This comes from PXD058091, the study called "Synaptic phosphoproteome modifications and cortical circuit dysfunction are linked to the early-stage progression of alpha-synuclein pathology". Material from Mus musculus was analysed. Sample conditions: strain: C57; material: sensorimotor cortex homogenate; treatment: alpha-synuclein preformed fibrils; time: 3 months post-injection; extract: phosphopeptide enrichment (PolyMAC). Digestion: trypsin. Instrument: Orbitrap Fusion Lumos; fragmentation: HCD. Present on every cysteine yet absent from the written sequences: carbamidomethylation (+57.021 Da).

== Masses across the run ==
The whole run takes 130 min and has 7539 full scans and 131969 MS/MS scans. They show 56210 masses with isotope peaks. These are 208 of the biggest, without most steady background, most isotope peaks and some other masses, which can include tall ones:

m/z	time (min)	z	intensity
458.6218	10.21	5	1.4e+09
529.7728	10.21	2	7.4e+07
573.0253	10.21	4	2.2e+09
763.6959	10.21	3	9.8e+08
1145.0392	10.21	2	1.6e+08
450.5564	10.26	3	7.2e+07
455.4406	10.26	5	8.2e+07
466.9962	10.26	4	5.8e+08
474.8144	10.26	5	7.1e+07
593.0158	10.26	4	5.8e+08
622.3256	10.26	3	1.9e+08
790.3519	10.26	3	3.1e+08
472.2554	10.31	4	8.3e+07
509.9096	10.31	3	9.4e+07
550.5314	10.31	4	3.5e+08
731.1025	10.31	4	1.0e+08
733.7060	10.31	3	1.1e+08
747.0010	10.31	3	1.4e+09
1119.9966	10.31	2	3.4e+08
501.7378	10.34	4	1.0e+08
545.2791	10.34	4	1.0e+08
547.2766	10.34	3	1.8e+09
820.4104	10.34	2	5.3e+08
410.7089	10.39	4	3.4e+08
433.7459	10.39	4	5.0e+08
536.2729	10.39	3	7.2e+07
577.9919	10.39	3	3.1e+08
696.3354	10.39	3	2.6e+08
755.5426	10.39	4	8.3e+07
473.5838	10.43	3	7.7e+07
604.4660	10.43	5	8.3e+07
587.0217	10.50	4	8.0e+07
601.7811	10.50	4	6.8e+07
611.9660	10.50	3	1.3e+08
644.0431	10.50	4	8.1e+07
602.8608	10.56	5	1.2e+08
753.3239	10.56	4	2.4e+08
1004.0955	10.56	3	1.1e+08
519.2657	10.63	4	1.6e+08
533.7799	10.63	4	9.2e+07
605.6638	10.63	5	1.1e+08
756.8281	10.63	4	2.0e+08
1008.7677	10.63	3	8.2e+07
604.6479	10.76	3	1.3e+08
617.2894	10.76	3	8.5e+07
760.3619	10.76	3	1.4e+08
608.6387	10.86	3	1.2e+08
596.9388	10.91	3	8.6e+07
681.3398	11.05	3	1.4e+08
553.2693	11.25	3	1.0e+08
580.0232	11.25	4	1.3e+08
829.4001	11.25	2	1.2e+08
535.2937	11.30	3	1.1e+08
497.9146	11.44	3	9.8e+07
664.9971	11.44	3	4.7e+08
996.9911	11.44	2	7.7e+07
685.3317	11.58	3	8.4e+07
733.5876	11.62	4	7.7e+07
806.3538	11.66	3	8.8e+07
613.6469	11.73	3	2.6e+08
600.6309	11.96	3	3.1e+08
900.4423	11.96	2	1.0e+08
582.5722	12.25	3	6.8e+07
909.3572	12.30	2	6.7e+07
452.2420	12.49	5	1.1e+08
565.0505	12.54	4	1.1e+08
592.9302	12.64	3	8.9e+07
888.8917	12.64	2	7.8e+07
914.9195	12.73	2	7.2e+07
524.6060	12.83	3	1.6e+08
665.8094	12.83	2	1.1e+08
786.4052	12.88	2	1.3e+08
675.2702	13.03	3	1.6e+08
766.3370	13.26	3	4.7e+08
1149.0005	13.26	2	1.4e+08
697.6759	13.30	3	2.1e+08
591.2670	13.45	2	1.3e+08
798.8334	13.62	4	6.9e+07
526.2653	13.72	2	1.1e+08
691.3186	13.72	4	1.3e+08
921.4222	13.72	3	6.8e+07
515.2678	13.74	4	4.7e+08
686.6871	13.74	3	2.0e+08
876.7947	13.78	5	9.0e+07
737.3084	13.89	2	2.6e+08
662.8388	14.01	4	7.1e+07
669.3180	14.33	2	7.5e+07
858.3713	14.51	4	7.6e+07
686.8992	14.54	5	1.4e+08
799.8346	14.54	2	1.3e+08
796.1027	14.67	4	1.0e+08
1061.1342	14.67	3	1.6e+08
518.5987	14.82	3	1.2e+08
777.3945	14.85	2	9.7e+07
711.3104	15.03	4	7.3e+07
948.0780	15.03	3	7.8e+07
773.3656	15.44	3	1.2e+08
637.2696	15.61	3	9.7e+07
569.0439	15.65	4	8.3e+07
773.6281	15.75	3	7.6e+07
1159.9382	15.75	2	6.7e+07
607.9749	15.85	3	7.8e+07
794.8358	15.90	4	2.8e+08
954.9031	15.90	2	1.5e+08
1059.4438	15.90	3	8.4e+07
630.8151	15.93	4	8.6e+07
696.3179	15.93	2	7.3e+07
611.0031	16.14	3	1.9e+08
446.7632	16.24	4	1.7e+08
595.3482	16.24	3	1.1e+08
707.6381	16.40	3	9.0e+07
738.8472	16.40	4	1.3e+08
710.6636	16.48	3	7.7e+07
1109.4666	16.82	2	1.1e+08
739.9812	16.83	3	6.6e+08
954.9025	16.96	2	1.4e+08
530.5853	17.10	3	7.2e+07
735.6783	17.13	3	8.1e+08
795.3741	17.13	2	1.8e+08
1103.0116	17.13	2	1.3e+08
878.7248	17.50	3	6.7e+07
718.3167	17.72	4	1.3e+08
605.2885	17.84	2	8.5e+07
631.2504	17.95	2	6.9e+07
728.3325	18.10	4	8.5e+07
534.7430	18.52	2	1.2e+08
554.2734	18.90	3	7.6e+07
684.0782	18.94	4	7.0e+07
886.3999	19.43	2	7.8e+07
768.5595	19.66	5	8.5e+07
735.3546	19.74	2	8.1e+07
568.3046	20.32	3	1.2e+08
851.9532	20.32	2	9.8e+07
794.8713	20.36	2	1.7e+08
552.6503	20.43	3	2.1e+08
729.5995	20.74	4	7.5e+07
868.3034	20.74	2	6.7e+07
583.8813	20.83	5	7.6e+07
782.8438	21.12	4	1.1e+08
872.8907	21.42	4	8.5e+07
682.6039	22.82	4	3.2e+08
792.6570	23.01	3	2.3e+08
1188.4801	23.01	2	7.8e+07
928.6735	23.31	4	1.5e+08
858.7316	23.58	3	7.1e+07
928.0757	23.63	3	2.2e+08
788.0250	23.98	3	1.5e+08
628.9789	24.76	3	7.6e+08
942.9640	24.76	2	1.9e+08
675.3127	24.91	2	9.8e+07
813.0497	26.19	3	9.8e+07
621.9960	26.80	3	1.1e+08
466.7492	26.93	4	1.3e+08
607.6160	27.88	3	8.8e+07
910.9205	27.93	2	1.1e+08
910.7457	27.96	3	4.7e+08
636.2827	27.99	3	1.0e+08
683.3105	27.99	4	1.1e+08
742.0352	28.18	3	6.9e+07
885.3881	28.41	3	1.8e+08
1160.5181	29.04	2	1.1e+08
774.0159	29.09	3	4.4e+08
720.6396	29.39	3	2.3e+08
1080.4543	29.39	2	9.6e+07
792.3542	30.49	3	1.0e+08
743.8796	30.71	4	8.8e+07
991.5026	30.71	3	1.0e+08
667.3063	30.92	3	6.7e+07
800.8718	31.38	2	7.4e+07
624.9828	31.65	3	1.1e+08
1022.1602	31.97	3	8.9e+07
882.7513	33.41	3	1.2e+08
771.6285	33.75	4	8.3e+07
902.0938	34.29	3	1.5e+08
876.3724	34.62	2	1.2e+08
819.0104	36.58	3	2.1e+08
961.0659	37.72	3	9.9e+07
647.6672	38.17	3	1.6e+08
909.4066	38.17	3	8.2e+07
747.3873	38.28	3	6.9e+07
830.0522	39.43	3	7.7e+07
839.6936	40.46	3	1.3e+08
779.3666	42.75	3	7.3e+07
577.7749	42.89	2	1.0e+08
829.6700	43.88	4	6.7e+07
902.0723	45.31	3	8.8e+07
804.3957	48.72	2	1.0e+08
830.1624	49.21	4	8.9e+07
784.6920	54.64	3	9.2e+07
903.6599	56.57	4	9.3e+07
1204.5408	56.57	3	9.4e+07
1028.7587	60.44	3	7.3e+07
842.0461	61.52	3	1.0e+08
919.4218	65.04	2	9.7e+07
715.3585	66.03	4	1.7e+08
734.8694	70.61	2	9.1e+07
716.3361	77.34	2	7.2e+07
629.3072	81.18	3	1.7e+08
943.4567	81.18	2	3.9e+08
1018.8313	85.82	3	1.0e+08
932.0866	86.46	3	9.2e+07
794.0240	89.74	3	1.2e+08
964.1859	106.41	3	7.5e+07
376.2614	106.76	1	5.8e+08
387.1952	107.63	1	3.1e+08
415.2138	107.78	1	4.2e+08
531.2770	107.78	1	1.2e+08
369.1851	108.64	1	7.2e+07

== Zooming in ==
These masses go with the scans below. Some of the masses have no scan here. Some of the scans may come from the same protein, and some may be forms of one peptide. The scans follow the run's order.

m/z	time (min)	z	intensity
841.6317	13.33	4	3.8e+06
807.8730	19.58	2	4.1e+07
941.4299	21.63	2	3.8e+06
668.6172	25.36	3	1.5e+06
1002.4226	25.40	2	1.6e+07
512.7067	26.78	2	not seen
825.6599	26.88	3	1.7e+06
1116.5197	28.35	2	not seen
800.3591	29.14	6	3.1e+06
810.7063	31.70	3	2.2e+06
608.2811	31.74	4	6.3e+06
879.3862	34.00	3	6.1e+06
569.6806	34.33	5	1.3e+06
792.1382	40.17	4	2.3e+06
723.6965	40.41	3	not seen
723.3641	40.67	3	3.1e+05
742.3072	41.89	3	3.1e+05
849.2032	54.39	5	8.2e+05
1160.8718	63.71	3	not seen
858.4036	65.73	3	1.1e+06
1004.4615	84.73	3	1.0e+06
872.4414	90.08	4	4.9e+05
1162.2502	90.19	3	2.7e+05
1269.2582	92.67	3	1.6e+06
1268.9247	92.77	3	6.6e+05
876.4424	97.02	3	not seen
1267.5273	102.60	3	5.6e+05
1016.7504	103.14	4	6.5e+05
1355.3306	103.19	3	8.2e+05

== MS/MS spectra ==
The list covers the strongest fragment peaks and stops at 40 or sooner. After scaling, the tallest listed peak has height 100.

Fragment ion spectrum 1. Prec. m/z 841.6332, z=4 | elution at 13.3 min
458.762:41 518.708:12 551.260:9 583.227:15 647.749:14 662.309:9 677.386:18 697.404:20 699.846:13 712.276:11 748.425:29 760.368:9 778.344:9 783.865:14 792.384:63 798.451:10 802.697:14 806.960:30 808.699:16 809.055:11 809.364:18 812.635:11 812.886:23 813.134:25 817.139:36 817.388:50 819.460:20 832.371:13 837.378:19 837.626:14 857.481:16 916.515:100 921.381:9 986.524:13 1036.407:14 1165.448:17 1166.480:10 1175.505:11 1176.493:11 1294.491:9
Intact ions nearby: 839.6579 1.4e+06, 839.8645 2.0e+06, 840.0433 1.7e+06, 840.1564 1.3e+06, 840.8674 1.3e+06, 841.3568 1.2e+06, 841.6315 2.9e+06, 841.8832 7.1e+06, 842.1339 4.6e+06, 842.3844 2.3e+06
Candidates:
1. LANHDEGS(+79.97)DDEEEETPKKQNTPAASTTQLK (prob. 90%)
Protein: Coiled-coil and C2 domain-containing protein 1A (Cc2d1a, Q8K1A6)
Annotated peaks: {"y9^2": 458.762, "b10-H3PO4^2": 518.708, "b5": 551.260, "b11-H3PO4^2": 583.227, "b12-H3PO4^2": 647.749, "y6": 677.386, "internal PKKQNT": 697.404, "y7": 748.425, "y15-NH3^2": 798.451, "y15^2": 806.960, "parent-H3PO4^4": 817.139, "parent-H3PO4^4+i": 817.388, "y8": 819.460, "parent-NH3^4": 837.378, "parent-NH3^4+i": 837.626, "y16^2": 857.481, "y9": 916.515, "b9-H3PO4": 921.381, "y18^2": 986.524, "b10-H3PO4": 1036.407, "b11-H3PO4": 1165.448, "b21-H3PO4^2": 1175.505, "b12-H3PO4": 1294.491}

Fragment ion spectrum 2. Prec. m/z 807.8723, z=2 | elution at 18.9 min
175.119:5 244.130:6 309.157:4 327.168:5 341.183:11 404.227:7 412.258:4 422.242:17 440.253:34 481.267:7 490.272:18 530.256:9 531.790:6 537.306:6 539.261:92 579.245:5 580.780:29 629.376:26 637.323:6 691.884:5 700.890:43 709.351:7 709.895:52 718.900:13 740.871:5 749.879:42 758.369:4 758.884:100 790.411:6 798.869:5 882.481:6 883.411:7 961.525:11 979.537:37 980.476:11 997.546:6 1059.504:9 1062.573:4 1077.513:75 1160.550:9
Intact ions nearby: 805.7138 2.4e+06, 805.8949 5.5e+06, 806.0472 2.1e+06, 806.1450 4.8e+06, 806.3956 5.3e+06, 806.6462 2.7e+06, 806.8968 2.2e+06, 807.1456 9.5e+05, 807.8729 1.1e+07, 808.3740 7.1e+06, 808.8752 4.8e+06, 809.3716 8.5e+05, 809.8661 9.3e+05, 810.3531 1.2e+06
Candidates:
1. VGSLT(+79.97)PPSS(+79.97)PKTQR (prob. 80%)
2. VGSLT(+79.97)PPS(+79.97)SPKTQR (prob. 15%)
Protein: AP2-associated protein kinase 1 (Aak1, Q3UHJ0)
Annotated peaks for the first candidate: {"y1": 175.119, "b3": 244.130, "y3": 404.227, "b5-H3PO4": 440.253, "y9-H3PO4^2": 490.272, "y9-H2O^2": 530.256, "b6-H3PO4": 537.306, "y9^2": 539.261, "y10-H3PO4^2": 580.780, "y5": 629.376, "y11-H3PO4^2": 637.323, "y13-H3PO4^2": 709.351, "parent-H3PO4^2": 758.884, "parent-H2O^2": 798.869, "y8-H3PO4": 882.481, "y7": 883.411, "y9-H3PO4": 979.537, "y9-H2O": 1059.504, "y9": 1077.513, "y10-H3PO4": 1160.550}

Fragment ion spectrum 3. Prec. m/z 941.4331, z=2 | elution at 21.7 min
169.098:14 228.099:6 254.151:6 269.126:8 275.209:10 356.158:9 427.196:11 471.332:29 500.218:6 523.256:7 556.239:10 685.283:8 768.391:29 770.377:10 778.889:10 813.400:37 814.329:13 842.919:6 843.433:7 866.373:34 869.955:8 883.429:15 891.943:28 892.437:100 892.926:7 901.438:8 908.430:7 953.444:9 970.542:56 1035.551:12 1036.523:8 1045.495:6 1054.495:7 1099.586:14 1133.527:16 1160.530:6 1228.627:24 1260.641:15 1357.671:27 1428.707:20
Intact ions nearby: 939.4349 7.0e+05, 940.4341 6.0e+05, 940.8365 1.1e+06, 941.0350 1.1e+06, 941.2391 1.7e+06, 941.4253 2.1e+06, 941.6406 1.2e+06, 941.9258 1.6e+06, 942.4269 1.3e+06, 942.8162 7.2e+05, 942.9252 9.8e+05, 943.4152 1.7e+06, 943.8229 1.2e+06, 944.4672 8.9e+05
Candidates:
1. SAS(+79.97)QAEEEPCLEPVKK (prob. 65%)
2. S(+79.97)ASQAEEEPCLEPVKK (prob. 25%)
Protein: Voltage-dependent L-type calcium channel subunit beta-2 (Cacnb2, Q8CC27)
Annotated peaks for the first candidate: {"b3-H3PO4": 228.099, "y2": 275.209, "b4-H3PO4": 356.158, "b5-H3PO4": 427.196, "y4": 471.332, "internal EPCL": 500.218, "b6-H3PO4": 556.239, "b7-H3PO4": 685.283, "y13-NH3^2": 770.377, "y13^2": 778.889, "y14-H3PO4^2": 813.400, "b8-H3PO4": 814.329, "parent-H3PO4^2": 892.437, "y8": 970.542, "y9": 1099.586, "y10": 1228.627, "y11": 1357.671, "y12": 1428.707}

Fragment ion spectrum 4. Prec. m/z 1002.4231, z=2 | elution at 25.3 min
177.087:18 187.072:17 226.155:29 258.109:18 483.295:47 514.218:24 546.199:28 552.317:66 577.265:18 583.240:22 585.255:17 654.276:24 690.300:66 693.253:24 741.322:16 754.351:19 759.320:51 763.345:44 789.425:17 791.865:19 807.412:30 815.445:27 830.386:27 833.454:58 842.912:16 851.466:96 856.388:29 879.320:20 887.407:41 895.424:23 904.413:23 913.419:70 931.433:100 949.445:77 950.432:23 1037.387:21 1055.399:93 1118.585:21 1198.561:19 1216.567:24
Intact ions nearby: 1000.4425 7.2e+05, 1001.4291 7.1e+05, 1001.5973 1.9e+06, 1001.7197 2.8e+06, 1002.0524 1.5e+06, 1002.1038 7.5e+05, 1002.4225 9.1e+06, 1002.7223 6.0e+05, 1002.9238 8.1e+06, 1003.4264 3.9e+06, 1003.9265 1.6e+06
Candidates:
1. KPASVS(+79.97)PTTPTS(+79.97)PTEGEAS (prob. 90%)
Protein: Cytoplasmic dynein 1 light intermediate chain 1 (Dync1li1, Q8R1Q8)
Annotated peaks: {"y2": 177.087, "internal EG": 187.072, "b2": 226.155, "internal GEA": 258.109, "b5": 483.295, "internal PTEGE": 514.218, "b6-H3PO4": 552.317, "internal PTEGEA": 585.255, "y7": 690.300, "internal PTS(+79.97)PTE": 693.253, "y8-H3PO4": 759.320, "b8-H2O": 830.386, "b9-H3PO4": 851.466, "b9-H2O": 931.433, "b9": 949.445, "y10-H2O": 1037.387, "y10": 1055.399, "b12-H3PO4": 1216.567}

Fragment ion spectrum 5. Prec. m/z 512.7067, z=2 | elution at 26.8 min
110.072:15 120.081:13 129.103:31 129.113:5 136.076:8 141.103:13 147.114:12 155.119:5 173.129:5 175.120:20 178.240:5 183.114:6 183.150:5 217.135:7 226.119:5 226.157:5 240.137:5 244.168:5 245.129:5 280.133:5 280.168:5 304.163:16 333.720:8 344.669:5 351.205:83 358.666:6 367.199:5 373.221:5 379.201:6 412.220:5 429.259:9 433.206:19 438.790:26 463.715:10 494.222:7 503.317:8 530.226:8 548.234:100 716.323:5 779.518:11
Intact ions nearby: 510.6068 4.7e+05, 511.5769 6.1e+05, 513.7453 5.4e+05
Candidates:
1. (-17.03)-QVS(+79.97)VDEER (prob. 98%)
Protein: Junctophilin-3 (Jph3, Q9ET77)
Annotated peaks: {"Imm-R": 129.113, "y1": 175.120, "a2": 183.114, "b3-H3PO4": 280.133, "y2": 304.163, "y6-H3PO4^2": 358.666, "b4-H3PO4": 379.201, "y3": 433.206, "parent-H3PO4^2": 463.715, "b5-H3PO4": 494.222, "y4-H2O": 530.226, "y4": 548.234, "y6-H3PO4": 716.323}

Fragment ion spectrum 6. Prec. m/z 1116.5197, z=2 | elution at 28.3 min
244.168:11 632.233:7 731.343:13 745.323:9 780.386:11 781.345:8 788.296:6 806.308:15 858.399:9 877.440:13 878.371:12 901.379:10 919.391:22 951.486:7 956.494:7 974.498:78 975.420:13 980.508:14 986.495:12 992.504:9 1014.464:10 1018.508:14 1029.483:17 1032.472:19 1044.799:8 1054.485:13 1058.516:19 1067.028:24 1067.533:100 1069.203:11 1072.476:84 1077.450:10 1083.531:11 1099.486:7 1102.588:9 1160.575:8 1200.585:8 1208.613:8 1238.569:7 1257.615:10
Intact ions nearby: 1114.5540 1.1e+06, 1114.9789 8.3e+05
Candidates:
1. SSPCSTGEILKPPPPSEGS(+79.97)PK (prob. 55%)
2. SSPCSTGEILKPPPPS(+79.97)EGSPK (prob. 35%)
Protein: Calmodulin-regulated spectrin-associated protein 3 (Camsap3, Q80VC9)
Annotated peaks for the first candidate: {"y2": 244.168, "y8-H3PO4": 780.386, "b8-H2O": 788.296, "b8": 806.308, "y9-H3PO4": 877.440, "y8": 878.371, "b9-H2O": 901.379, "b9": 919.391, "y10-H3PO4": 974.498, "y9": 975.420, "y19-H3PO4^2": 980.508, "b10-H2O": 1014.464, "y19^2": 1029.483, "b10": 1032.472, "y10-H2O": 1054.485, "parent-H3PO4^2": 1067.533, "y10": 1072.476, "y11-H3PO4": 1102.588, "b11": 1160.575, "y11": 1200.585, "b12": 1257.615}

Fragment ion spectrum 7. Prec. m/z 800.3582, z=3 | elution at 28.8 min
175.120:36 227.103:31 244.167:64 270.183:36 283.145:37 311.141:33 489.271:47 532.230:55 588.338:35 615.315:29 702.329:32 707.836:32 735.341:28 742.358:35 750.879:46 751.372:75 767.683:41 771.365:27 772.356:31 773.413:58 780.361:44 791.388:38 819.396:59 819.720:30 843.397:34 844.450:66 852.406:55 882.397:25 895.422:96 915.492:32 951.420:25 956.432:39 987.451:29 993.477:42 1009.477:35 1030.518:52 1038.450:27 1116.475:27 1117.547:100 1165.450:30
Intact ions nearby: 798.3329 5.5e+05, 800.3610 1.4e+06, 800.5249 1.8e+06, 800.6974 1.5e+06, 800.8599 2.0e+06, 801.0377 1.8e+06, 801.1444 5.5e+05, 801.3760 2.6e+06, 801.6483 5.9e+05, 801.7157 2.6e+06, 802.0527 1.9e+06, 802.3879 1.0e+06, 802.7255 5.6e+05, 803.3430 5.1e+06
Candidates:
1. STSDKPSS(+79.97)PESVSDAANAVSGTPK (prob. 50%)
2. STSDKPS(+79.97)SPESVSDAANAVSGTPK (prob. 15%)
3. S(+79.97)TSDKPSSPESVSDAANAVSGTPK (prob. 10%)
4. STS(+79.97)DKPSSPESVSDAANAVSGTPK (prob. 5%)
5. anything else (prob. 20%)
Protein: Exophilin-5 (Exph5, Q0VAV2), if the peptide is right
Annotated peaks for the first candidate: {"y2": 244.167, "y5": 489.271, "y6": 588.338, "y15-H2O^2": 707.836, "b8-H3PO4": 772.356, "y8": 773.413, "y18-H3PO4^2": 843.397, "y9": 844.450, "y10": 915.492, "y11": 1030.518, "y12": 1117.547, "b11-H2O": 1165.450}

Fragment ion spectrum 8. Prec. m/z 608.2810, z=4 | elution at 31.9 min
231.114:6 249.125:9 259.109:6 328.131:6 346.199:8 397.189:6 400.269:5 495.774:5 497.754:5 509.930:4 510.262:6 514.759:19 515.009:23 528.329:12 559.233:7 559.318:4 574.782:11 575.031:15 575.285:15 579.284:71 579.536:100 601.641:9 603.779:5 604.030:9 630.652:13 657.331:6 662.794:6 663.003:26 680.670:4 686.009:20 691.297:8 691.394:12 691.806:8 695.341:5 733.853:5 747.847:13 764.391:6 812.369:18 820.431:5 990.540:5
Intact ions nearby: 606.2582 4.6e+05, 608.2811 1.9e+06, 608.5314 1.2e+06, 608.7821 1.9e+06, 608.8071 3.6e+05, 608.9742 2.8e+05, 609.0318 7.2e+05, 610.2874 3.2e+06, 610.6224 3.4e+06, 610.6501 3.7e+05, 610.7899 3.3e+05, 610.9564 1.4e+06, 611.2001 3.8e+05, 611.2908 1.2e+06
Candidates:
1. EFSPS(+79.97)FQHREN(+0.98)GLEYQRPK (prob. 85%)
2. anything else (prob. 15%)
Protein: Junctophilin-3 (Jph3, Q9ET77)
Annotated peaks: {"a2": 249.125, "b2-H2O": 259.109, "y5^2": 346.199, "y3": 400.269, "y8^2": 495.774, "y12^3": 509.930, "y12^3+i": 510.262, "y4": 528.329, "y14^3": 601.641, "parent-H2O^4": 603.779, "parent-NH3^4": 604.030, "y5": 691.394, "y12^2": 764.391, "y6": 820.431, "y8": 990.540}

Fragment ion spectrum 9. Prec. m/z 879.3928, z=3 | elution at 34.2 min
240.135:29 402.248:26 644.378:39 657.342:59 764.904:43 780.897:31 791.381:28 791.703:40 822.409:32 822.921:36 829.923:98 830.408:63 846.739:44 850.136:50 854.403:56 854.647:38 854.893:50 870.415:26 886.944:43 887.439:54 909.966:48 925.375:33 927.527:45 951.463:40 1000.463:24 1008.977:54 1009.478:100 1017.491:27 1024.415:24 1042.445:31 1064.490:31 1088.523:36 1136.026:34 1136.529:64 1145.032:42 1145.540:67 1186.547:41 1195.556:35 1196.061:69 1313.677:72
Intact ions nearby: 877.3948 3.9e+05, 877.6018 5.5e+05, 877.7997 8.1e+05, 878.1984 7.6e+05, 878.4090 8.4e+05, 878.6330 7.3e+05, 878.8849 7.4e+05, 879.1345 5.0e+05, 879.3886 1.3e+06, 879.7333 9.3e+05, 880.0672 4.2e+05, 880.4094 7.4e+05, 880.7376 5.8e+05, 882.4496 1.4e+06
Candidates:
1. SSSLDM(+15.99)TPYSTPQMS(+79.97)PATTPANKK (prob. 30%)
2. SSSLDM(+15.99)T(+79.97)PYSTPQMSPATTPANKK (prob. 20%)
3. anything else (prob. 50%)
Protein: GTPase-activating protein and VPS9 domain-containing protein 1 (Gapvd1, Q6PAR5), if the peptide is right
Annotated peaks for the first candidate: {"parent-H3PO4^3": 846.739, "y9": 927.527, "y18-H3PO4^2": 951.463, "y18^2": 1000.463}

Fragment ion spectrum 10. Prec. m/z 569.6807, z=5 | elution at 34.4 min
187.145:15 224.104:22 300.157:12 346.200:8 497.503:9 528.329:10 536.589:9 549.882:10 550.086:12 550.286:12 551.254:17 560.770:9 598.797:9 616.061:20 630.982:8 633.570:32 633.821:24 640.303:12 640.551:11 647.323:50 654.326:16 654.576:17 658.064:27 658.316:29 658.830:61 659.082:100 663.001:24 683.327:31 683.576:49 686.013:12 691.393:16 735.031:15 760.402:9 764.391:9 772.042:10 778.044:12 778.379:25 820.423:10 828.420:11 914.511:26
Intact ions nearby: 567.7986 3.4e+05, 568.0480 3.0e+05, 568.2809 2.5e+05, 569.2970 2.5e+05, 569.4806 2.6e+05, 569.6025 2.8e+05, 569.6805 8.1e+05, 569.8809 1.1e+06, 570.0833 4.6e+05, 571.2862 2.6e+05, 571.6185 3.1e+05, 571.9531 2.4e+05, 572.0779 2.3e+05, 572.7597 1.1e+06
Candidates:
1. ITAKEFS(+79.97)PSFQHREN(+0.98)GLEYQRPK via the M+1 peak (prob. 50%)
2. anything else (prob. 50%)
Protein: Junctophilin-3 (Jph3, Q9ET77), if the peptide is right
Annotated peaks: {"a2": 187.145, "y5^2": 346.200, "y4": 528.329, "parent-H3PO4^5": 549.882, "parent-H3PO4^5+i": 550.086, "parent-H3PO4^5+2i": 550.286, "y16^3": 663.001, "y5": 691.393, "y12^2": 764.391, "y13^2": 828.420}

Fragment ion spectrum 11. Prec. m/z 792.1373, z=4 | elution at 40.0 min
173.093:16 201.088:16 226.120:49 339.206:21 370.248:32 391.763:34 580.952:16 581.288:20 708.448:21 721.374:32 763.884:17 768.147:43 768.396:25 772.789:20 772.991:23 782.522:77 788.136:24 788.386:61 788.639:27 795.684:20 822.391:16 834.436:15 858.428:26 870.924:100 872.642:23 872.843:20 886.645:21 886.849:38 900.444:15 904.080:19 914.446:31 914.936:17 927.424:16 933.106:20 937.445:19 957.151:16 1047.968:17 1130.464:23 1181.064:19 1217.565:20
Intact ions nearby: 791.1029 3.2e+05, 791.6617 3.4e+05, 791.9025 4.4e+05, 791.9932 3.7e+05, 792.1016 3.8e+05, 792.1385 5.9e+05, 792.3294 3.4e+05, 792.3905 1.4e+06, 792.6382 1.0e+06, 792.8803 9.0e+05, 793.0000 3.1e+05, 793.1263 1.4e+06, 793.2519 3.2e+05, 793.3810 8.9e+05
Candidates:
1. KIQPQLPDEDGNHS(+79.97)DKEDEQPQVVVLK (prob. 60%)
2. anything else (prob. 40%)
Protein: Uncharacterized protein KIAA1143 homolog (Q8K039), if the peptide is right
Annotated peaks: {"b3": 370.248, "y7^2": 391.763, "b6": 708.448, "y7": 782.522}

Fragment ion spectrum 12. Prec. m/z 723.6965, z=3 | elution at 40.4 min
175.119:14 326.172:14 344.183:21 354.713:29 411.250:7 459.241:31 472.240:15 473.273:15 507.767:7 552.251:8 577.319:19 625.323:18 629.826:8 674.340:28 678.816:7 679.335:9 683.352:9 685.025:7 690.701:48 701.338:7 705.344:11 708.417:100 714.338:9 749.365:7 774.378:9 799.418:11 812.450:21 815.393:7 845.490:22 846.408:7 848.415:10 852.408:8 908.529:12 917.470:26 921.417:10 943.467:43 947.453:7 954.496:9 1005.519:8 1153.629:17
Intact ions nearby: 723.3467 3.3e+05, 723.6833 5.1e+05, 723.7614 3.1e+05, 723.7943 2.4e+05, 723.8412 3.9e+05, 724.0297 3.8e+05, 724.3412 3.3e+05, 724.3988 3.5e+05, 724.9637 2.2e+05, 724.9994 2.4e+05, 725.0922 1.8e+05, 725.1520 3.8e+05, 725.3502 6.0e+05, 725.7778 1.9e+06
Candidates:
1. GAGHQQRLS(+79.97)PPFPLEPTQK via the M+1 peak (prob. 90%)
Protein: Exophilin-5 (Exph5, Q0VAV2)
Annotated peaks: {"b9-H3PO4^2": 459.241, "y4": 473.273, "b10-H3PO4^2": 507.767, "y10^2": 577.319, "b12-H3PO4^2": 629.826, "b12^2": 678.816, "parent-H3PO4^3": 690.701, "b15-H3PO4^2": 799.418, "y7": 812.450, "b15^2": 848.415, "b9-H3PO4": 917.470, "b17^2": 947.453, "y10": 1153.629}

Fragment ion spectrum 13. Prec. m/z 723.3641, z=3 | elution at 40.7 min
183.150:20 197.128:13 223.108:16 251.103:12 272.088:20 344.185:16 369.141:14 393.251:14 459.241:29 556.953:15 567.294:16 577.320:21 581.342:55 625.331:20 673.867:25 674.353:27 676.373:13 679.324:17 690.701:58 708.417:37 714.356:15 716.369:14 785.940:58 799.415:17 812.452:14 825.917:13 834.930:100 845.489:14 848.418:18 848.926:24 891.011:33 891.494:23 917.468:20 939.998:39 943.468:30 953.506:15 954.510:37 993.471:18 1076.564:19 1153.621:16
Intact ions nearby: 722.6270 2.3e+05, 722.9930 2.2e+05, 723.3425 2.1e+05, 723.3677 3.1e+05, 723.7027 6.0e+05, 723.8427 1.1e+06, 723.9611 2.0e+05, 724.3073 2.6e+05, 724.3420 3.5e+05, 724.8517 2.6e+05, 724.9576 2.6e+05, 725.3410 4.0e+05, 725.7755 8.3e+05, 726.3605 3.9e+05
Candidates:
1. GAGHQQRLS(+79.97)PPFPLEPTQK (prob. 55%)
2. anything else (prob. 45%)
Protein: Exophilin-5 (Exph5, Q0VAV2), if the peptide is right
Annotated peaks: {"b9-H3PO4^2": 459.241, "y10^2": 577.320, "parent-H3PO4^3": 690.701, "b15-H3PO4^2": 799.415, "y7": 812.452, "b15^2": 848.418, "b15^2+i": 848.926, "b9-H3PO4": 917.468, "y10": 1153.621}

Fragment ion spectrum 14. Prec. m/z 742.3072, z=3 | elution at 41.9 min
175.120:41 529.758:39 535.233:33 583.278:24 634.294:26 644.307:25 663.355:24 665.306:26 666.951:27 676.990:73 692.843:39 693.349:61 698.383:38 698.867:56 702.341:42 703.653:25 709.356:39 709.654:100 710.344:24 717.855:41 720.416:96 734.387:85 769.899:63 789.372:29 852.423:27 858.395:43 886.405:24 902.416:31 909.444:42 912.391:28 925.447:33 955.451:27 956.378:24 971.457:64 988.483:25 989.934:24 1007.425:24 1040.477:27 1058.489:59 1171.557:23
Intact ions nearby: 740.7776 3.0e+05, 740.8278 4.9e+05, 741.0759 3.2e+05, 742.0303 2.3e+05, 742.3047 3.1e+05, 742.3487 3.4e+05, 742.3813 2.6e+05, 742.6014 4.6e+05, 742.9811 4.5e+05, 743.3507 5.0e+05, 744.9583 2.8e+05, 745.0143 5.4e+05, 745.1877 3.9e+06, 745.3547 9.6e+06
Candidates:
1. KPPEFEGGESLS(+79.97)SGS(+79.97)LCQR (prob. 80%)
2. KPPEFEGGESLSS(+79.97)GS(+79.97)LCQR (prob. 5%)
3. anything else (prob. 15%)
Protein: Serine/threonine-protein kinase MARK1 (Mark1, Q8VHJ5)
Annotated peaks for the first candidate: {"y1": 175.120, "y9-H3PO4^2": 535.233, "y6-H3PO4": 702.341, "parent-H3PO4^3": 709.654, "b6-H2O": 710.344, "y7-H3PO4": 789.372, "y8-H3PO4": 956.378, "b9": 971.457, "b10-H2O": 1040.477, "b10": 1058.489, "b11": 1171.557}

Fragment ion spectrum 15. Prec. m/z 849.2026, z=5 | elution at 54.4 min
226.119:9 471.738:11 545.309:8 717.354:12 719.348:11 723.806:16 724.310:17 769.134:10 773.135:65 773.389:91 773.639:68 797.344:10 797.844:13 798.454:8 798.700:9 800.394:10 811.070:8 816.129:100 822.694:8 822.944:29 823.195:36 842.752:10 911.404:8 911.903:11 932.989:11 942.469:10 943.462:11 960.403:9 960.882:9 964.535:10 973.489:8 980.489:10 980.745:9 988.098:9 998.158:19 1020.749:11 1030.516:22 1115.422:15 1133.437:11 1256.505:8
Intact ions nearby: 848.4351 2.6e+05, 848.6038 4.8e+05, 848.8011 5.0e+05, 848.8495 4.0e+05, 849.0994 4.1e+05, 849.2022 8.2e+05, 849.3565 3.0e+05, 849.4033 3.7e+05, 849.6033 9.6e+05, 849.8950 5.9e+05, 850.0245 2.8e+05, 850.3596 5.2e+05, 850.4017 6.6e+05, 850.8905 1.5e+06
Candidates:
1. TQHSSLDQSS(+79.97)PPQSGVSASYNHPVLGMYDAKDDFPLRK via the M+2 peak (prob. 15%)
2. TQHS(+79.97)SLDQSSPPQSGVSASYNHPVLGMYDAKDDFPLRK via the M+2 peak (prob. 5%)
3. TQHSS(+79.97)LDQSSPPQSGVSASYNHPVLGMYDAKDDFPLRK via the M+2 peak (prob. 5%)
4. anything else (prob. 75%)
Protein: Histone deacetylase 4 (Hdac4, Q6NZM9), if the peptide is right
Annotated peaks for the first candidate: {"y9^2": 545.309, "y16^2": 932.989, "y27^3": 998.158, "y28^3": 1030.516, "b10-H2O": 1133.437}

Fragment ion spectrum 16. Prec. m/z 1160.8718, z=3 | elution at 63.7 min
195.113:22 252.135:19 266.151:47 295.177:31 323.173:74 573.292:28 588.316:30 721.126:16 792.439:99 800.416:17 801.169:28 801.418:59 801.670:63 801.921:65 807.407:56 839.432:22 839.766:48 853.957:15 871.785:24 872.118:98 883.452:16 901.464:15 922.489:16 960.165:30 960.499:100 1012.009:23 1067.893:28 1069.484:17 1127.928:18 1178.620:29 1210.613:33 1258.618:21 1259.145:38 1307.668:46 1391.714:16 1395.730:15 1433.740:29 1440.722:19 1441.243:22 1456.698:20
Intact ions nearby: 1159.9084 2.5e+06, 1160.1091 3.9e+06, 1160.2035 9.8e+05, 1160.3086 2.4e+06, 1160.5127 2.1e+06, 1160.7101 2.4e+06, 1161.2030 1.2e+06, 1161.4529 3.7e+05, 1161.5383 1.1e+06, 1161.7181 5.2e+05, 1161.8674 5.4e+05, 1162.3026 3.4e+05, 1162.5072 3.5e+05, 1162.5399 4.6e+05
Candidates:
1. KGTTPSDLTPDDS(+79.97)PLQS(+79.97)FPASPTSTPPPAPASR (prob. 50%)
2. anything else (prob. 50%)
Protein: Junctophilin-3 (Jph3, Q9ET77), if the peptide is right
Annotated peaks: {"y8": 792.439, "b8": 800.416, "b9-H2O": 883.452, "b9": 901.464, "y12": 1178.620, "y15": 1433.740}

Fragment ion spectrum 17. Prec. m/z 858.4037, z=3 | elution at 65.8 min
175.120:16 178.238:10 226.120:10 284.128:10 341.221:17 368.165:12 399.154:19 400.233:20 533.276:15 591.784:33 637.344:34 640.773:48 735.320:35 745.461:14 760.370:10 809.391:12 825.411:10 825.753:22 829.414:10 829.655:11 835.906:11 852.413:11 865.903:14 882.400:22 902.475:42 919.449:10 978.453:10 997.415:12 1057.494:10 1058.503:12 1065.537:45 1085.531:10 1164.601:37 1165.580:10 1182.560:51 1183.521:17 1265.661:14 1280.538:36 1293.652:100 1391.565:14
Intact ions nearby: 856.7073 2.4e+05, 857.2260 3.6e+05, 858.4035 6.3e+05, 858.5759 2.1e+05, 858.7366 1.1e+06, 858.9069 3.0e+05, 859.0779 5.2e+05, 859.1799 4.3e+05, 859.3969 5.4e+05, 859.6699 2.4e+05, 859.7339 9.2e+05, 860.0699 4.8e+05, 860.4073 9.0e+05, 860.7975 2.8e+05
Candidates:
1. LIRDFQEYVEPGEDFPAS(+79.97)PQR (prob. 90%)
Protein: Cytoplasmic dynein 1 light intermediate chain 1 (Dync1li1, Q8R1Q8)
Annotated peaks: {"y1": 175.120, "internal PQ": 226.120, "internal EPG": 284.128, "y6^2": 368.165, "internal PGED": 399.154, "y3": 400.233, "b8^2": 533.276, "y11-H3PO4^2": 591.784, "y6-H3PO4": 637.344, "y11^2": 640.773, "y6": 735.320, "parent-H3PO4^3": 825.753, "y7": 882.400, "b7": 902.475, "y8": 997.415, "b8": 1065.537, "b9": 1164.601, "y11-H3PO4": 1182.560, "a10": 1265.661, "y11": 1280.538, "b10": 1293.652, "y12-H2O": 1391.565}

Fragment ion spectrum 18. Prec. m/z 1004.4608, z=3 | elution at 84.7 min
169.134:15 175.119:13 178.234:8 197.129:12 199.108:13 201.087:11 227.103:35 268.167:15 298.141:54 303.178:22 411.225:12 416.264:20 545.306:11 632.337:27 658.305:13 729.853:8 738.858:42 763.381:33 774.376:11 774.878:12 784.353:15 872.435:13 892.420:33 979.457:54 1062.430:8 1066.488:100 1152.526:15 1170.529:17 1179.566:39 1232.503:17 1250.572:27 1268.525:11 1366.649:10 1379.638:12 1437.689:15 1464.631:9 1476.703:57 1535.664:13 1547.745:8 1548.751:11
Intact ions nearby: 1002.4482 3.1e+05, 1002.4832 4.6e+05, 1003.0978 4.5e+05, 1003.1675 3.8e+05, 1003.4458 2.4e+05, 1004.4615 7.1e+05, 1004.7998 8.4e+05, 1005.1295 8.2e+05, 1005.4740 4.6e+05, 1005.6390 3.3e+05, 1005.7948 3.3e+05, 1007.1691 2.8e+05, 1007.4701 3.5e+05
Candidates:
1. AEAESGLGS(+79.97)PTSTPVAPEALSSEMSELGAR (prob. 75%)
2. AEAESGLGSPTST(+79.97)PVAPEALSSEMSELGAR (prob. 5%)
3. AEAESGLGSPTS(+79.97)TPVAPEALSSEMSELGAR (prob. 5%)
Protein: Calmodulin-regulated spectrin-associated protein 3 (Camsap3, Q80VC9)
Annotated peaks for the first candidate: {"internal PV-CO": 169.134, "y1": 175.119, "internal PV": 197.129, "internal PT": 199.108, "b2": 201.087, "internal PE": 227.103, "internal PVA": 268.167, "internal APE": 298.141, "y3": 303.178, "internal PEAL": 411.225, "y4": 416.264, "y5": 545.306, "y6": 632.337, "b7": 658.305, "y14-H2O^2": 729.853, "y14^2": 738.858, "y7": 763.381, "y15^2": 774.376, "y15^2+i": 774.878, "b9-H3PO4": 784.353, "y17^2": 872.435, "y8": 892.420, "y9": 979.457, "b11-H2O": 1062.430, "y10": 1066.488, "b13-H3PO4": 1170.529, "y11": 1179.566, "b15-H3PO4": 1366.649, "y13": 1379.638, "b16-H3PO4": 1437.689, "b15": 1464.631, "y14": 1476.703, "b16": 1535.664, "y15": 1547.745, "y15+i": 1548.751}

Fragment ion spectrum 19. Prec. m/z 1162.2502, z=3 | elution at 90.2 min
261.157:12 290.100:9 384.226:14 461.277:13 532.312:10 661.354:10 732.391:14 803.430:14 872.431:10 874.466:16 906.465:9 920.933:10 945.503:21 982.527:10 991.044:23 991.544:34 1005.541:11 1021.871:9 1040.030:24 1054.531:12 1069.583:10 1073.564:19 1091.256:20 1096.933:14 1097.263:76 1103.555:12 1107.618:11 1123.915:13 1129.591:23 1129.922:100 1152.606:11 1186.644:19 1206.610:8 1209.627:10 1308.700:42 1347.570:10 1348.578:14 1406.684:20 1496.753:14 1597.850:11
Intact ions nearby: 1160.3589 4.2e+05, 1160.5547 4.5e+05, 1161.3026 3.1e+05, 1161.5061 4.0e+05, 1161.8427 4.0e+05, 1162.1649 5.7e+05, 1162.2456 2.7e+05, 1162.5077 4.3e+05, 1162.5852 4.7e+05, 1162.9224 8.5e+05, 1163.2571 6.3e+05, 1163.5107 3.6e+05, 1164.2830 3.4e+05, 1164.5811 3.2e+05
Candidates:
1. ILS(+79.97)DVTHSAVFGVPASKS(+79.97)TQLLQAAAAEASLNK (prob. 25%)
2. ILS(+79.97)DVTHSAVFGVPASKST(+79.97)QLLQAAAAEASLNK (prob. 15%)
3. ILSDVTHS(+79.97)AVFGVPASKS(+79.97)TQLLQAAAAEASLNK (prob. 10%)
4. ILS(+79.97)DVTHSAVFGVPAS(+79.97)KSTQLLQAAAAEASLNK (prob. 10%)
5. anything else (prob. 40%)
Protein: AP2-associated protein kinase 1 (Aak1, Q3UHJ0), if the peptide is right
Annotated peaks for the first candidate: {"y2": 261.157, "internal PASK": 384.226, "y4": 461.277, "y5": 532.312, "y6": 661.354, "y7": 732.391, "y8": 803.430, "y9": 874.466, "b9-H3PO4": 906.465, "y10": 945.503, "y20-H3PO4^2": 991.044, "y20-H3PO4^2+i": 991.544, "b10-H3PO4": 1005.541, "y20^2": 1040.030, "y11": 1073.564, "parent-H3PO4^3": 1129.591, "b11-H3PO4": 1152.606, "y12": 1186.644, "b12-H3PO4": 1209.627, "b13-H3PO4": 1308.700, "b13": 1406.684, "y16-H3PO4": 1597.850}

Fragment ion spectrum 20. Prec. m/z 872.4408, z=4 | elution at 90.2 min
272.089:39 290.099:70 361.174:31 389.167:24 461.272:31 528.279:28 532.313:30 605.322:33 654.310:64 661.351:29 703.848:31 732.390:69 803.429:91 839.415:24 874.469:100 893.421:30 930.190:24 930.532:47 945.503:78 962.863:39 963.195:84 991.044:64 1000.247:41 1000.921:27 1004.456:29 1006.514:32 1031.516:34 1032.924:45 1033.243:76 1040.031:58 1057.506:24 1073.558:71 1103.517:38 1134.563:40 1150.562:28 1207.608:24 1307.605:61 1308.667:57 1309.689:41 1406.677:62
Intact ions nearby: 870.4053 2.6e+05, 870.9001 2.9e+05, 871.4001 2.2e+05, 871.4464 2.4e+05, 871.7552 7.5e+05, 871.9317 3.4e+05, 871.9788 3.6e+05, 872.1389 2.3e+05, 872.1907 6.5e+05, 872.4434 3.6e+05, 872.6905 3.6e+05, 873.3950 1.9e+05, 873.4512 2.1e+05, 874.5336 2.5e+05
Candidates:
1. ILSDVTHS(+79.97)AVFGVPAS(+79.97)KSTQLLQAAAAEASLNK via the M+2 peak (prob. 20%)
2. ILSDVTHS(+79.97)AVFGVPASKS(+79.97)TQLLQAAAAEASLNK via the M+2 peak (prob. 20%)
3. ILSDVTHS(+79.97)AVFGVPASKST(+79.97)QLLQAAAAEASLNK via the M+2 peak (prob. 10%)
4. ILS(+79.97)DVTHSAVFGVPASKS(+79.97)TQLLQAAAAEASLNK via the M+2 peak (prob. 10%)
5. anything else (prob. 40%)
Protein: AP2-associated protein kinase 1 (Aak1, Q3UHJ0), if the peptide is right
Annotated peaks for the first candidate: {"y4": 461.272, "y11-H2O^2": 528.279, "y5": 532.313, "b12-H3PO4^2": 605.322, "b12^2": 654.310, "y6": 661.351, "b13^2": 703.848, "y7": 732.390, "y8": 803.429, "y9": 874.469, "y10": 945.503, "y20-H3PO4^2": 991.044, "b9": 1004.456, "y20-NH3^2": 1031.516, "y20^2": 1040.031, "y11": 1073.558, "b10": 1103.517, "b12": 1307.605, "b13": 1406.677}

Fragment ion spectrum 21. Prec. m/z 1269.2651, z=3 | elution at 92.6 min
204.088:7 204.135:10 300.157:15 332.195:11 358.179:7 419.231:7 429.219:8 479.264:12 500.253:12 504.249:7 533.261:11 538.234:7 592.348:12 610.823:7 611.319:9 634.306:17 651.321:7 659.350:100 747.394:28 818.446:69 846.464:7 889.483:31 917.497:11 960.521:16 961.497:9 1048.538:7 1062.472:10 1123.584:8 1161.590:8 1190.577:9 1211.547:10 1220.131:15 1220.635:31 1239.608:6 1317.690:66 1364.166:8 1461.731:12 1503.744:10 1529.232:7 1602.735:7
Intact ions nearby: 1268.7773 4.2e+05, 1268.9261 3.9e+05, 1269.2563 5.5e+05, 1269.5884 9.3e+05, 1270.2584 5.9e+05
Candidates:
1. IADFGFSNEFTVGNKLDT(+79.97)FCGSPPYAAPELFQGK via the M+1 peak (prob. 45%)
2. IADFGFSNEFT(+79.97)VGN(+0.98)KLDTFCGSPPYAAPELFQGK (prob. 15%)
3. IADFGFS(+79.97)NEFTVGNKLDTFCGSPPYAAPELFQGK via the M+1 peak (prob. 10%)
4. IADFGFSNEFT(+79.97)VGNKLDTFCGSPPYAAPELFQGK via the M+1 peak (prob. 10%)
5. anything else (prob. 20%)
Protein: Serine/threonine-protein kinase MARK1 (Mark1, Q8VHJ5), if the peptide is right
Annotated peaks for the first candidate: {"y2": 204.135, "b3": 300.157, "y3": 332.195, "internal PPY": 358.179, "b4-H2O": 429.219, "y4": 479.264, "internal PPYAA": 500.253, "b5": 504.249, "internal KLDT(+79.97)": 538.234, "y5": 592.348, "y11^2": 610.823, "y11^2+i": 611.319, "b6": 651.321, "y12^2": 659.350, "y7": 818.446, "y8": 889.483, "y9": 960.521, "y10": 1123.584, "b11-H2O": 1211.547, "y11": 1220.635, "y23-H3PO4^2": 1239.608, "y12": 1317.690}

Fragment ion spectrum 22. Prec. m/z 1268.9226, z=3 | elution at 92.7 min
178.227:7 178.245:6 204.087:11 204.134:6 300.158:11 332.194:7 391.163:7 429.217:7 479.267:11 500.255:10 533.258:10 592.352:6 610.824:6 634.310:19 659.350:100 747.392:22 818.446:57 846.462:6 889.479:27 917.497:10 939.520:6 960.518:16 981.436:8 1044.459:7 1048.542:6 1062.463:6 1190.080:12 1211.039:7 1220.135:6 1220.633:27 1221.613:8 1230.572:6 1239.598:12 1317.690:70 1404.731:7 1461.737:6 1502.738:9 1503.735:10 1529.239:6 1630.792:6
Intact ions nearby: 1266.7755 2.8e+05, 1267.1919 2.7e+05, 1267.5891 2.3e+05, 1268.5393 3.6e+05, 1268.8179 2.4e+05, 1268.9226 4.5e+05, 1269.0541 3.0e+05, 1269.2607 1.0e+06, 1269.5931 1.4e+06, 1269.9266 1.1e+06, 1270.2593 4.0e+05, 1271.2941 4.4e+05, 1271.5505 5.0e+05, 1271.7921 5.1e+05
Candidates:
1. IADFGFSNEFTVGNKLDT(+79.97)FCGSPPYAAPELFQGK (prob. 75%)
2. IADFGFSNEFTVGNKLDTFCGS(+79.97)PPYAAPELFQGK (prob. 5%)
3. IADFGFSNEFT(+79.97)VGNKLDTFCGSPPYAAPELFQGK (prob. 5%)
Protein: Serine/threonine-protein kinase MARK1 (Mark1, Q8VHJ5)
Annotated peaks for the first candidate: {"y2": 204.134, "b3": 300.158, "y3": 332.194, "internal NEF": 391.163, "b4-H2O": 429.217, "y4": 479.267, "internal PPYAA": 500.255, "y5": 592.352, "y11^2": 610.824, "y12^2": 659.350, "y7": 818.446, "y8": 889.479, "y9": 960.518, "b9": 981.436, "y22-H3PO4^2": 1190.080, "y11": 1220.633, "y22-NH3^2": 1230.572, "y23-H3PO4^2": 1239.598, "y12": 1317.690, "y13": 1404.731, "y14": 1461.737, "y30-H3PO4^2": 1630.792}

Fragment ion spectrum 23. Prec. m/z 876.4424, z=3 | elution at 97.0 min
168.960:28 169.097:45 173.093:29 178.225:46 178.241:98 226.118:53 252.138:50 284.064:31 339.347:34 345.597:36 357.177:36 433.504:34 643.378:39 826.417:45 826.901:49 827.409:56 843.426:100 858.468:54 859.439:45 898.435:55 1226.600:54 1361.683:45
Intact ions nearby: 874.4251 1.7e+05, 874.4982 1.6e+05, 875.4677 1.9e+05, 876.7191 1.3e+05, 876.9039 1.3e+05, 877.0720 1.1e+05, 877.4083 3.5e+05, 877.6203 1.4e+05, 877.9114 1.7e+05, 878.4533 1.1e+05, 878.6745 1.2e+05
Candidates: no reliable match

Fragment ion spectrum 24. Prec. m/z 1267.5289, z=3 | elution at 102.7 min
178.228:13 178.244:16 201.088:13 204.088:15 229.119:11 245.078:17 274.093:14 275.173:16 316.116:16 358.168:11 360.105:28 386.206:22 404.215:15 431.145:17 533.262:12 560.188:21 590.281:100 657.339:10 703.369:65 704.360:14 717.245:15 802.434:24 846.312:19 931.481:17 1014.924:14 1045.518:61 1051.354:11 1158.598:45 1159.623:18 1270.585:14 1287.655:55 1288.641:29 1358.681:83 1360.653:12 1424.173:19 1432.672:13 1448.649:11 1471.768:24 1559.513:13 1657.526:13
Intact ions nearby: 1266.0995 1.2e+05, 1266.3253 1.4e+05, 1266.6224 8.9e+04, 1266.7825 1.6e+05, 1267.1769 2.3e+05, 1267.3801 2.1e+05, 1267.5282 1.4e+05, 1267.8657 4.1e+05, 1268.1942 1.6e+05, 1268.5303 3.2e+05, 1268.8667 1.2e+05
Candidates:
1. DLDEDEEGT(+79.97)DEDDVEADEDLLAELNEVLGEEQK (prob. 99%)
Protein: Coiled-coil and C2 domain-containing protein 1A (Cc2d1a, Q8K1A6)
Annotated peaks: {"internal EA": 201.088, "b2": 229.119, "internal DE": 245.078, "y2": 275.173, "internal EEG": 316.116, "internal DED": 360.105, "y3-H2O": 386.206, "y3": 404.215, "internal DEEG": 431.145, "y4": 533.262, "y5": 590.281, "y6": 703.369, "b6": 717.245, "y7": 802.434, "b7": 846.312, "y8": 931.481, "y9": 1045.518, "y10": 1158.598, "y11": 1287.655, "y12": 1358.681, "y13": 1471.768, "b14": 1657.526}

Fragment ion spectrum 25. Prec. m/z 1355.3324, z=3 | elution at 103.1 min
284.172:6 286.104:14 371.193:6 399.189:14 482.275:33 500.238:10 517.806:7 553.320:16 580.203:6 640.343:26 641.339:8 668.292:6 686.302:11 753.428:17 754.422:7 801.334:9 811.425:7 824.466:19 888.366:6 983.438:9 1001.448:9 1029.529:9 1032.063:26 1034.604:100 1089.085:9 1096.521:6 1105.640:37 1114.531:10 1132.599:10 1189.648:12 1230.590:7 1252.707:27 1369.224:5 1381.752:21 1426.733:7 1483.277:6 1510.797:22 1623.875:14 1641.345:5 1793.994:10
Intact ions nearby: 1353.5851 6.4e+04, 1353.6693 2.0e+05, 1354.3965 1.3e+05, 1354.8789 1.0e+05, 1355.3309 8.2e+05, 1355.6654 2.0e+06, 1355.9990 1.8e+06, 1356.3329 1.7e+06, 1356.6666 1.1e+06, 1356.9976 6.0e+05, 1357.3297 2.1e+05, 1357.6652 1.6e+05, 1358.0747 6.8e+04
Candidates:
1. TDS(+79.97)LTGEDSLLDCSLLSNPTAGLLEEFAPIALSAPTHK (prob. 70%)
2. T(+79.97)DSLTGEDSLLDCSLLSNPTAGLLEEFAPIALSAPTHK (prob. 25%)
Protein: AP2-associated protein kinase 1 (Aak1, Q3UHJ0)
Annotated peaks for the first candidate: {"y2": 284.172, "b3-H3PO4": 286.104, "b4-H3PO4": 399.189, "y4": 482.275, "b5-H3PO4": 500.238, "y10^2": 517.806, "b5-H2O": 580.203, "y6": 640.343, "b7-H3PO4": 686.302, "y7": 753.428, "b8-H3PO4": 801.334, "y8": 824.466, "b9-H3PO4": 888.366, "b10-H3PO4": 1001.448, "y20^2": 1032.063, "y10": 1034.604, "y21^2": 1089.085, "y11": 1105.640, "b11-H3PO4": 1114.531, "y22^2": 1132.599, "y12": 1252.707, "y26^2": 1369.224, "y13": 1381.752, "y27^2": 1426.733, "y28^2": 1483.277, "y14": 1510.797, "y15": 1623.875, "y17": 1793.994}

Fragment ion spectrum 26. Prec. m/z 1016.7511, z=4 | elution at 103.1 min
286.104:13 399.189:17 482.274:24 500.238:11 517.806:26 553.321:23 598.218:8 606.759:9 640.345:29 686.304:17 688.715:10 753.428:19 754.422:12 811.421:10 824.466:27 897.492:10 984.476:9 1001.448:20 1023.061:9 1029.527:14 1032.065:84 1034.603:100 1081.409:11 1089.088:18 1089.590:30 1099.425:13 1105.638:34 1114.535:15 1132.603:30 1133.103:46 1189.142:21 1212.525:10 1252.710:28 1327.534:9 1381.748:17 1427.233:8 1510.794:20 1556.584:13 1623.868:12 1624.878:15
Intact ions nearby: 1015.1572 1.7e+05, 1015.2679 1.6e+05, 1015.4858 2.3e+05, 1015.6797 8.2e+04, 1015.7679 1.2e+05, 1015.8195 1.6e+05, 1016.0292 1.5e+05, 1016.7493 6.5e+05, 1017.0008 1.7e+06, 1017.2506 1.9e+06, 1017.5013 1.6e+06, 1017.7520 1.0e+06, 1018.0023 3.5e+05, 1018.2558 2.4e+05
Candidates:
1. TDS(+79.97)LTGEDSLLDCSLLSNPTAGLLEEFAPIALSAPTHK (prob. 75%)
2. T(+79.97)DSLTGEDSLLDCSLLSNPTAGLLEEFAPIALSAPTHK (prob. 20%)
Protein: AP2-associated protein kinase 1 (Aak1, Q3UHJ0)
Annotated peaks for the first candidate: {"b3-H3PO4": 286.104, "b4-H3PO4": 399.189, "y4": 482.274, "b5-H3PO4": 500.238, "y10^2": 517.806, "y11^2": 553.321, "b5": 598.218, "y6": 640.345, "b7-H3PO4": 686.304, "y7": 753.428, "y8": 824.466, "y17^2": 897.492, "b10-H3PO4": 1001.448, "y20-H2O^2": 1023.061, "y20^2": 1032.065, "y10": 1034.603, "b10-H2O": 1081.409, "y21^2": 1089.088, "y21^2+i": 1089.590, "b10": 1099.425, "y11": 1105.638, "b11-H3PO4": 1114.535, "y22^2": 1132.603, "y22^2+i": 1133.103, "y23^2": 1189.142, "y12": 1252.710, "b12": 1327.534, "y13": 1381.748, "y14": 1510.794, "b14-H2O": 1556.584, "y15": 1623.868, "y15+i": 1624.878}

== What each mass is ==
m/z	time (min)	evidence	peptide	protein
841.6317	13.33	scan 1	LANHDEGS(+79.97)DDEEEETPKKQNTPAASTTQLK	Cc2d1a
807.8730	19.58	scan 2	VGSLT(+79.97)PPSS(+79.97)PKTQR (site uncertain)	Aak1
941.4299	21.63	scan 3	SAS(+79.97)QAEEEPCLEPVKK (site uncertain)	Cacnb2
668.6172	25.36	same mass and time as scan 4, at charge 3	KPASVS(+79.97)PTTPTS(+79.97)PTEGEAS	Dync1li1
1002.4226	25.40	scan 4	KPASVS(+79.97)PTTPTS(+79.97)PTEGEAS	Dync1li1
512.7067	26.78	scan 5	(-17.03)-QVS(+79.97)VDEER	Jph3
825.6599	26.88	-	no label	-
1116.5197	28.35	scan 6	SSPCSTGEILKPPPPSEGS(+79.97)PK (site uncertain)	Camsap3
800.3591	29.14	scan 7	STSDKPSS(+79.97)PESVSDAANAVSGTPK (uncertain)	Exph5, if the peptide is right
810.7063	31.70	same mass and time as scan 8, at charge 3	EFSPS(+79.97)FQHREN(+0.98)GLEYQRPK	Jph3
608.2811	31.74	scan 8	EFSPS(+79.97)FQHREN(+0.98)GLEYQRPK	Jph3
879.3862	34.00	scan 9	SSSLDM(+15.99)TPYSTPQMS(+79.97)PATTPANKK (only a guess)	Gapvd1, if the peptide is right
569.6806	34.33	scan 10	ITAKEFS(+79.97)PSFQHREN(+0.98)GLEYQRPK via the M+1 peak (uncertain)	Jph3, if the peptide is right
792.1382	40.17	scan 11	KIQPQLPDEDGNHS(+79.97)DKEDEQPQVVVLK (uncertain)	Uncharacterized protein KIAA1143 homolog (Q8K039), if the peptide is right
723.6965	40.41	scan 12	GAGHQQRLS(+79.97)PPFPLEPTQK via the M+1 peak	Exph5
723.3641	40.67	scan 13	GAGHQQRLS(+79.97)PPFPLEPTQK (uncertain)	Exph5, if the peptide is right
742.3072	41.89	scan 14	KPPEFEGGESLS(+79.97)SGS(+79.97)LCQR (site uncertain)	Mark1
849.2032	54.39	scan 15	TQHSSLDQSS(+79.97)PPQSGVSASYNHPVLGMYDAKDDFPLRK via the M+2 peak (only a guess)	Hdac4, if the peptide is right
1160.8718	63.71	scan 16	KGTTPSDLTPDDS(+79.97)PLQS(+79.97)FPASPTSTPPPAPASR (only a guess)	Jph3, if the peptide is right
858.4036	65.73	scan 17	LIRDFQEYVEPGEDFPAS(+79.97)PQR	Dync1li1
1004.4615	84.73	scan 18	AEAESGLGS(+79.97)PTSTPVAPEALSSEMSELGAR (site uncertain)	Camsap3
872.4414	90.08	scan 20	ILSDVTHS(+79.97)AVFGVPAS(+79.97)KSTQLLQAAAAEASLNK via the M+2 peak (only a guess)	Aak1, if the peptide is right
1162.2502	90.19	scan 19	ILS(+79.97)DVTHSAVFGVPASKS(+79.97)TQLLQAAAAEASLNK (only a guess)	Aak1, if the peptide is right
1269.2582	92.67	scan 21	IADFGFSNEFTVGNKLDT(+79.97)FCGSPPYAAPELFQGK via the M+1 peak (only a guess)	Mark1, if the peptide is right
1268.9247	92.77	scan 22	IADFGFSNEFTVGNKLDT(+79.97)FCGSPPYAAPELFQGK (site uncertain)	Mark1
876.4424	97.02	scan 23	no label	-
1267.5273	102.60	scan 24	DLDEDEEGT(+79.97)DEDDVEADEDLLAELNEVLGEEQK	Cc2d1a
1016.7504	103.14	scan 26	TDS(+79.97)LTGEDSLLDCSLLSNPTAGLLEEFAPIALSAPTHK (site uncertain)	Aak1
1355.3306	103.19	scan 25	TDS(+79.97)LTGEDSLLDCSLLSNPTAGLLEEFAPIALSAPTHK (site uncertain)	Aak1

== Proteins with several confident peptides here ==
- Scans 1 and 24: 2 peptides of Coiled-coil and C2 domain-containing protein 1A (Cc2d1a, Q8K1A6). These scans cover residues 83-115 and 428-457 of its 943 residues.
- Scans 2, 25 and 26: 2 peptides of AP2-associated protein kinase 1 (Aak1, Q3UHJ0). These scans cover residues 614-627 and 854-891 of its 959 residues. Scans 19 and 20 may belong here too.
- Scans 4 and 17: 2 peptides of Cytoplasmic dynein 1 light intermediate chain 1 (Dync1li1, Q8R1Q8). These scans cover residues 190-210 and 505-523 of its 523 residues.
- Scans 5 and 8: 2 peptides of Junctophilin-3 (Jph3, Q9ET77). These scans cover residues 418-436 and 504-511 of its 744 residues. Scans 10 and 16 may belong here too.
- Scans 6 and 18: 2 peptides of Calmodulin-regulated spectrin-associated protein 3 (Camsap3, Q80VC9). These scans cover residues 530-550 and 578-607 of its 1252 residues.
- Scans 14 and 22: 2 peptides of Serine/threonine-protein kinase MARK1 (Mark1, Q8VHJ5). These scans cover residues 198-231 and 371-389 of its 795 residues. Scan 21 may belong here too.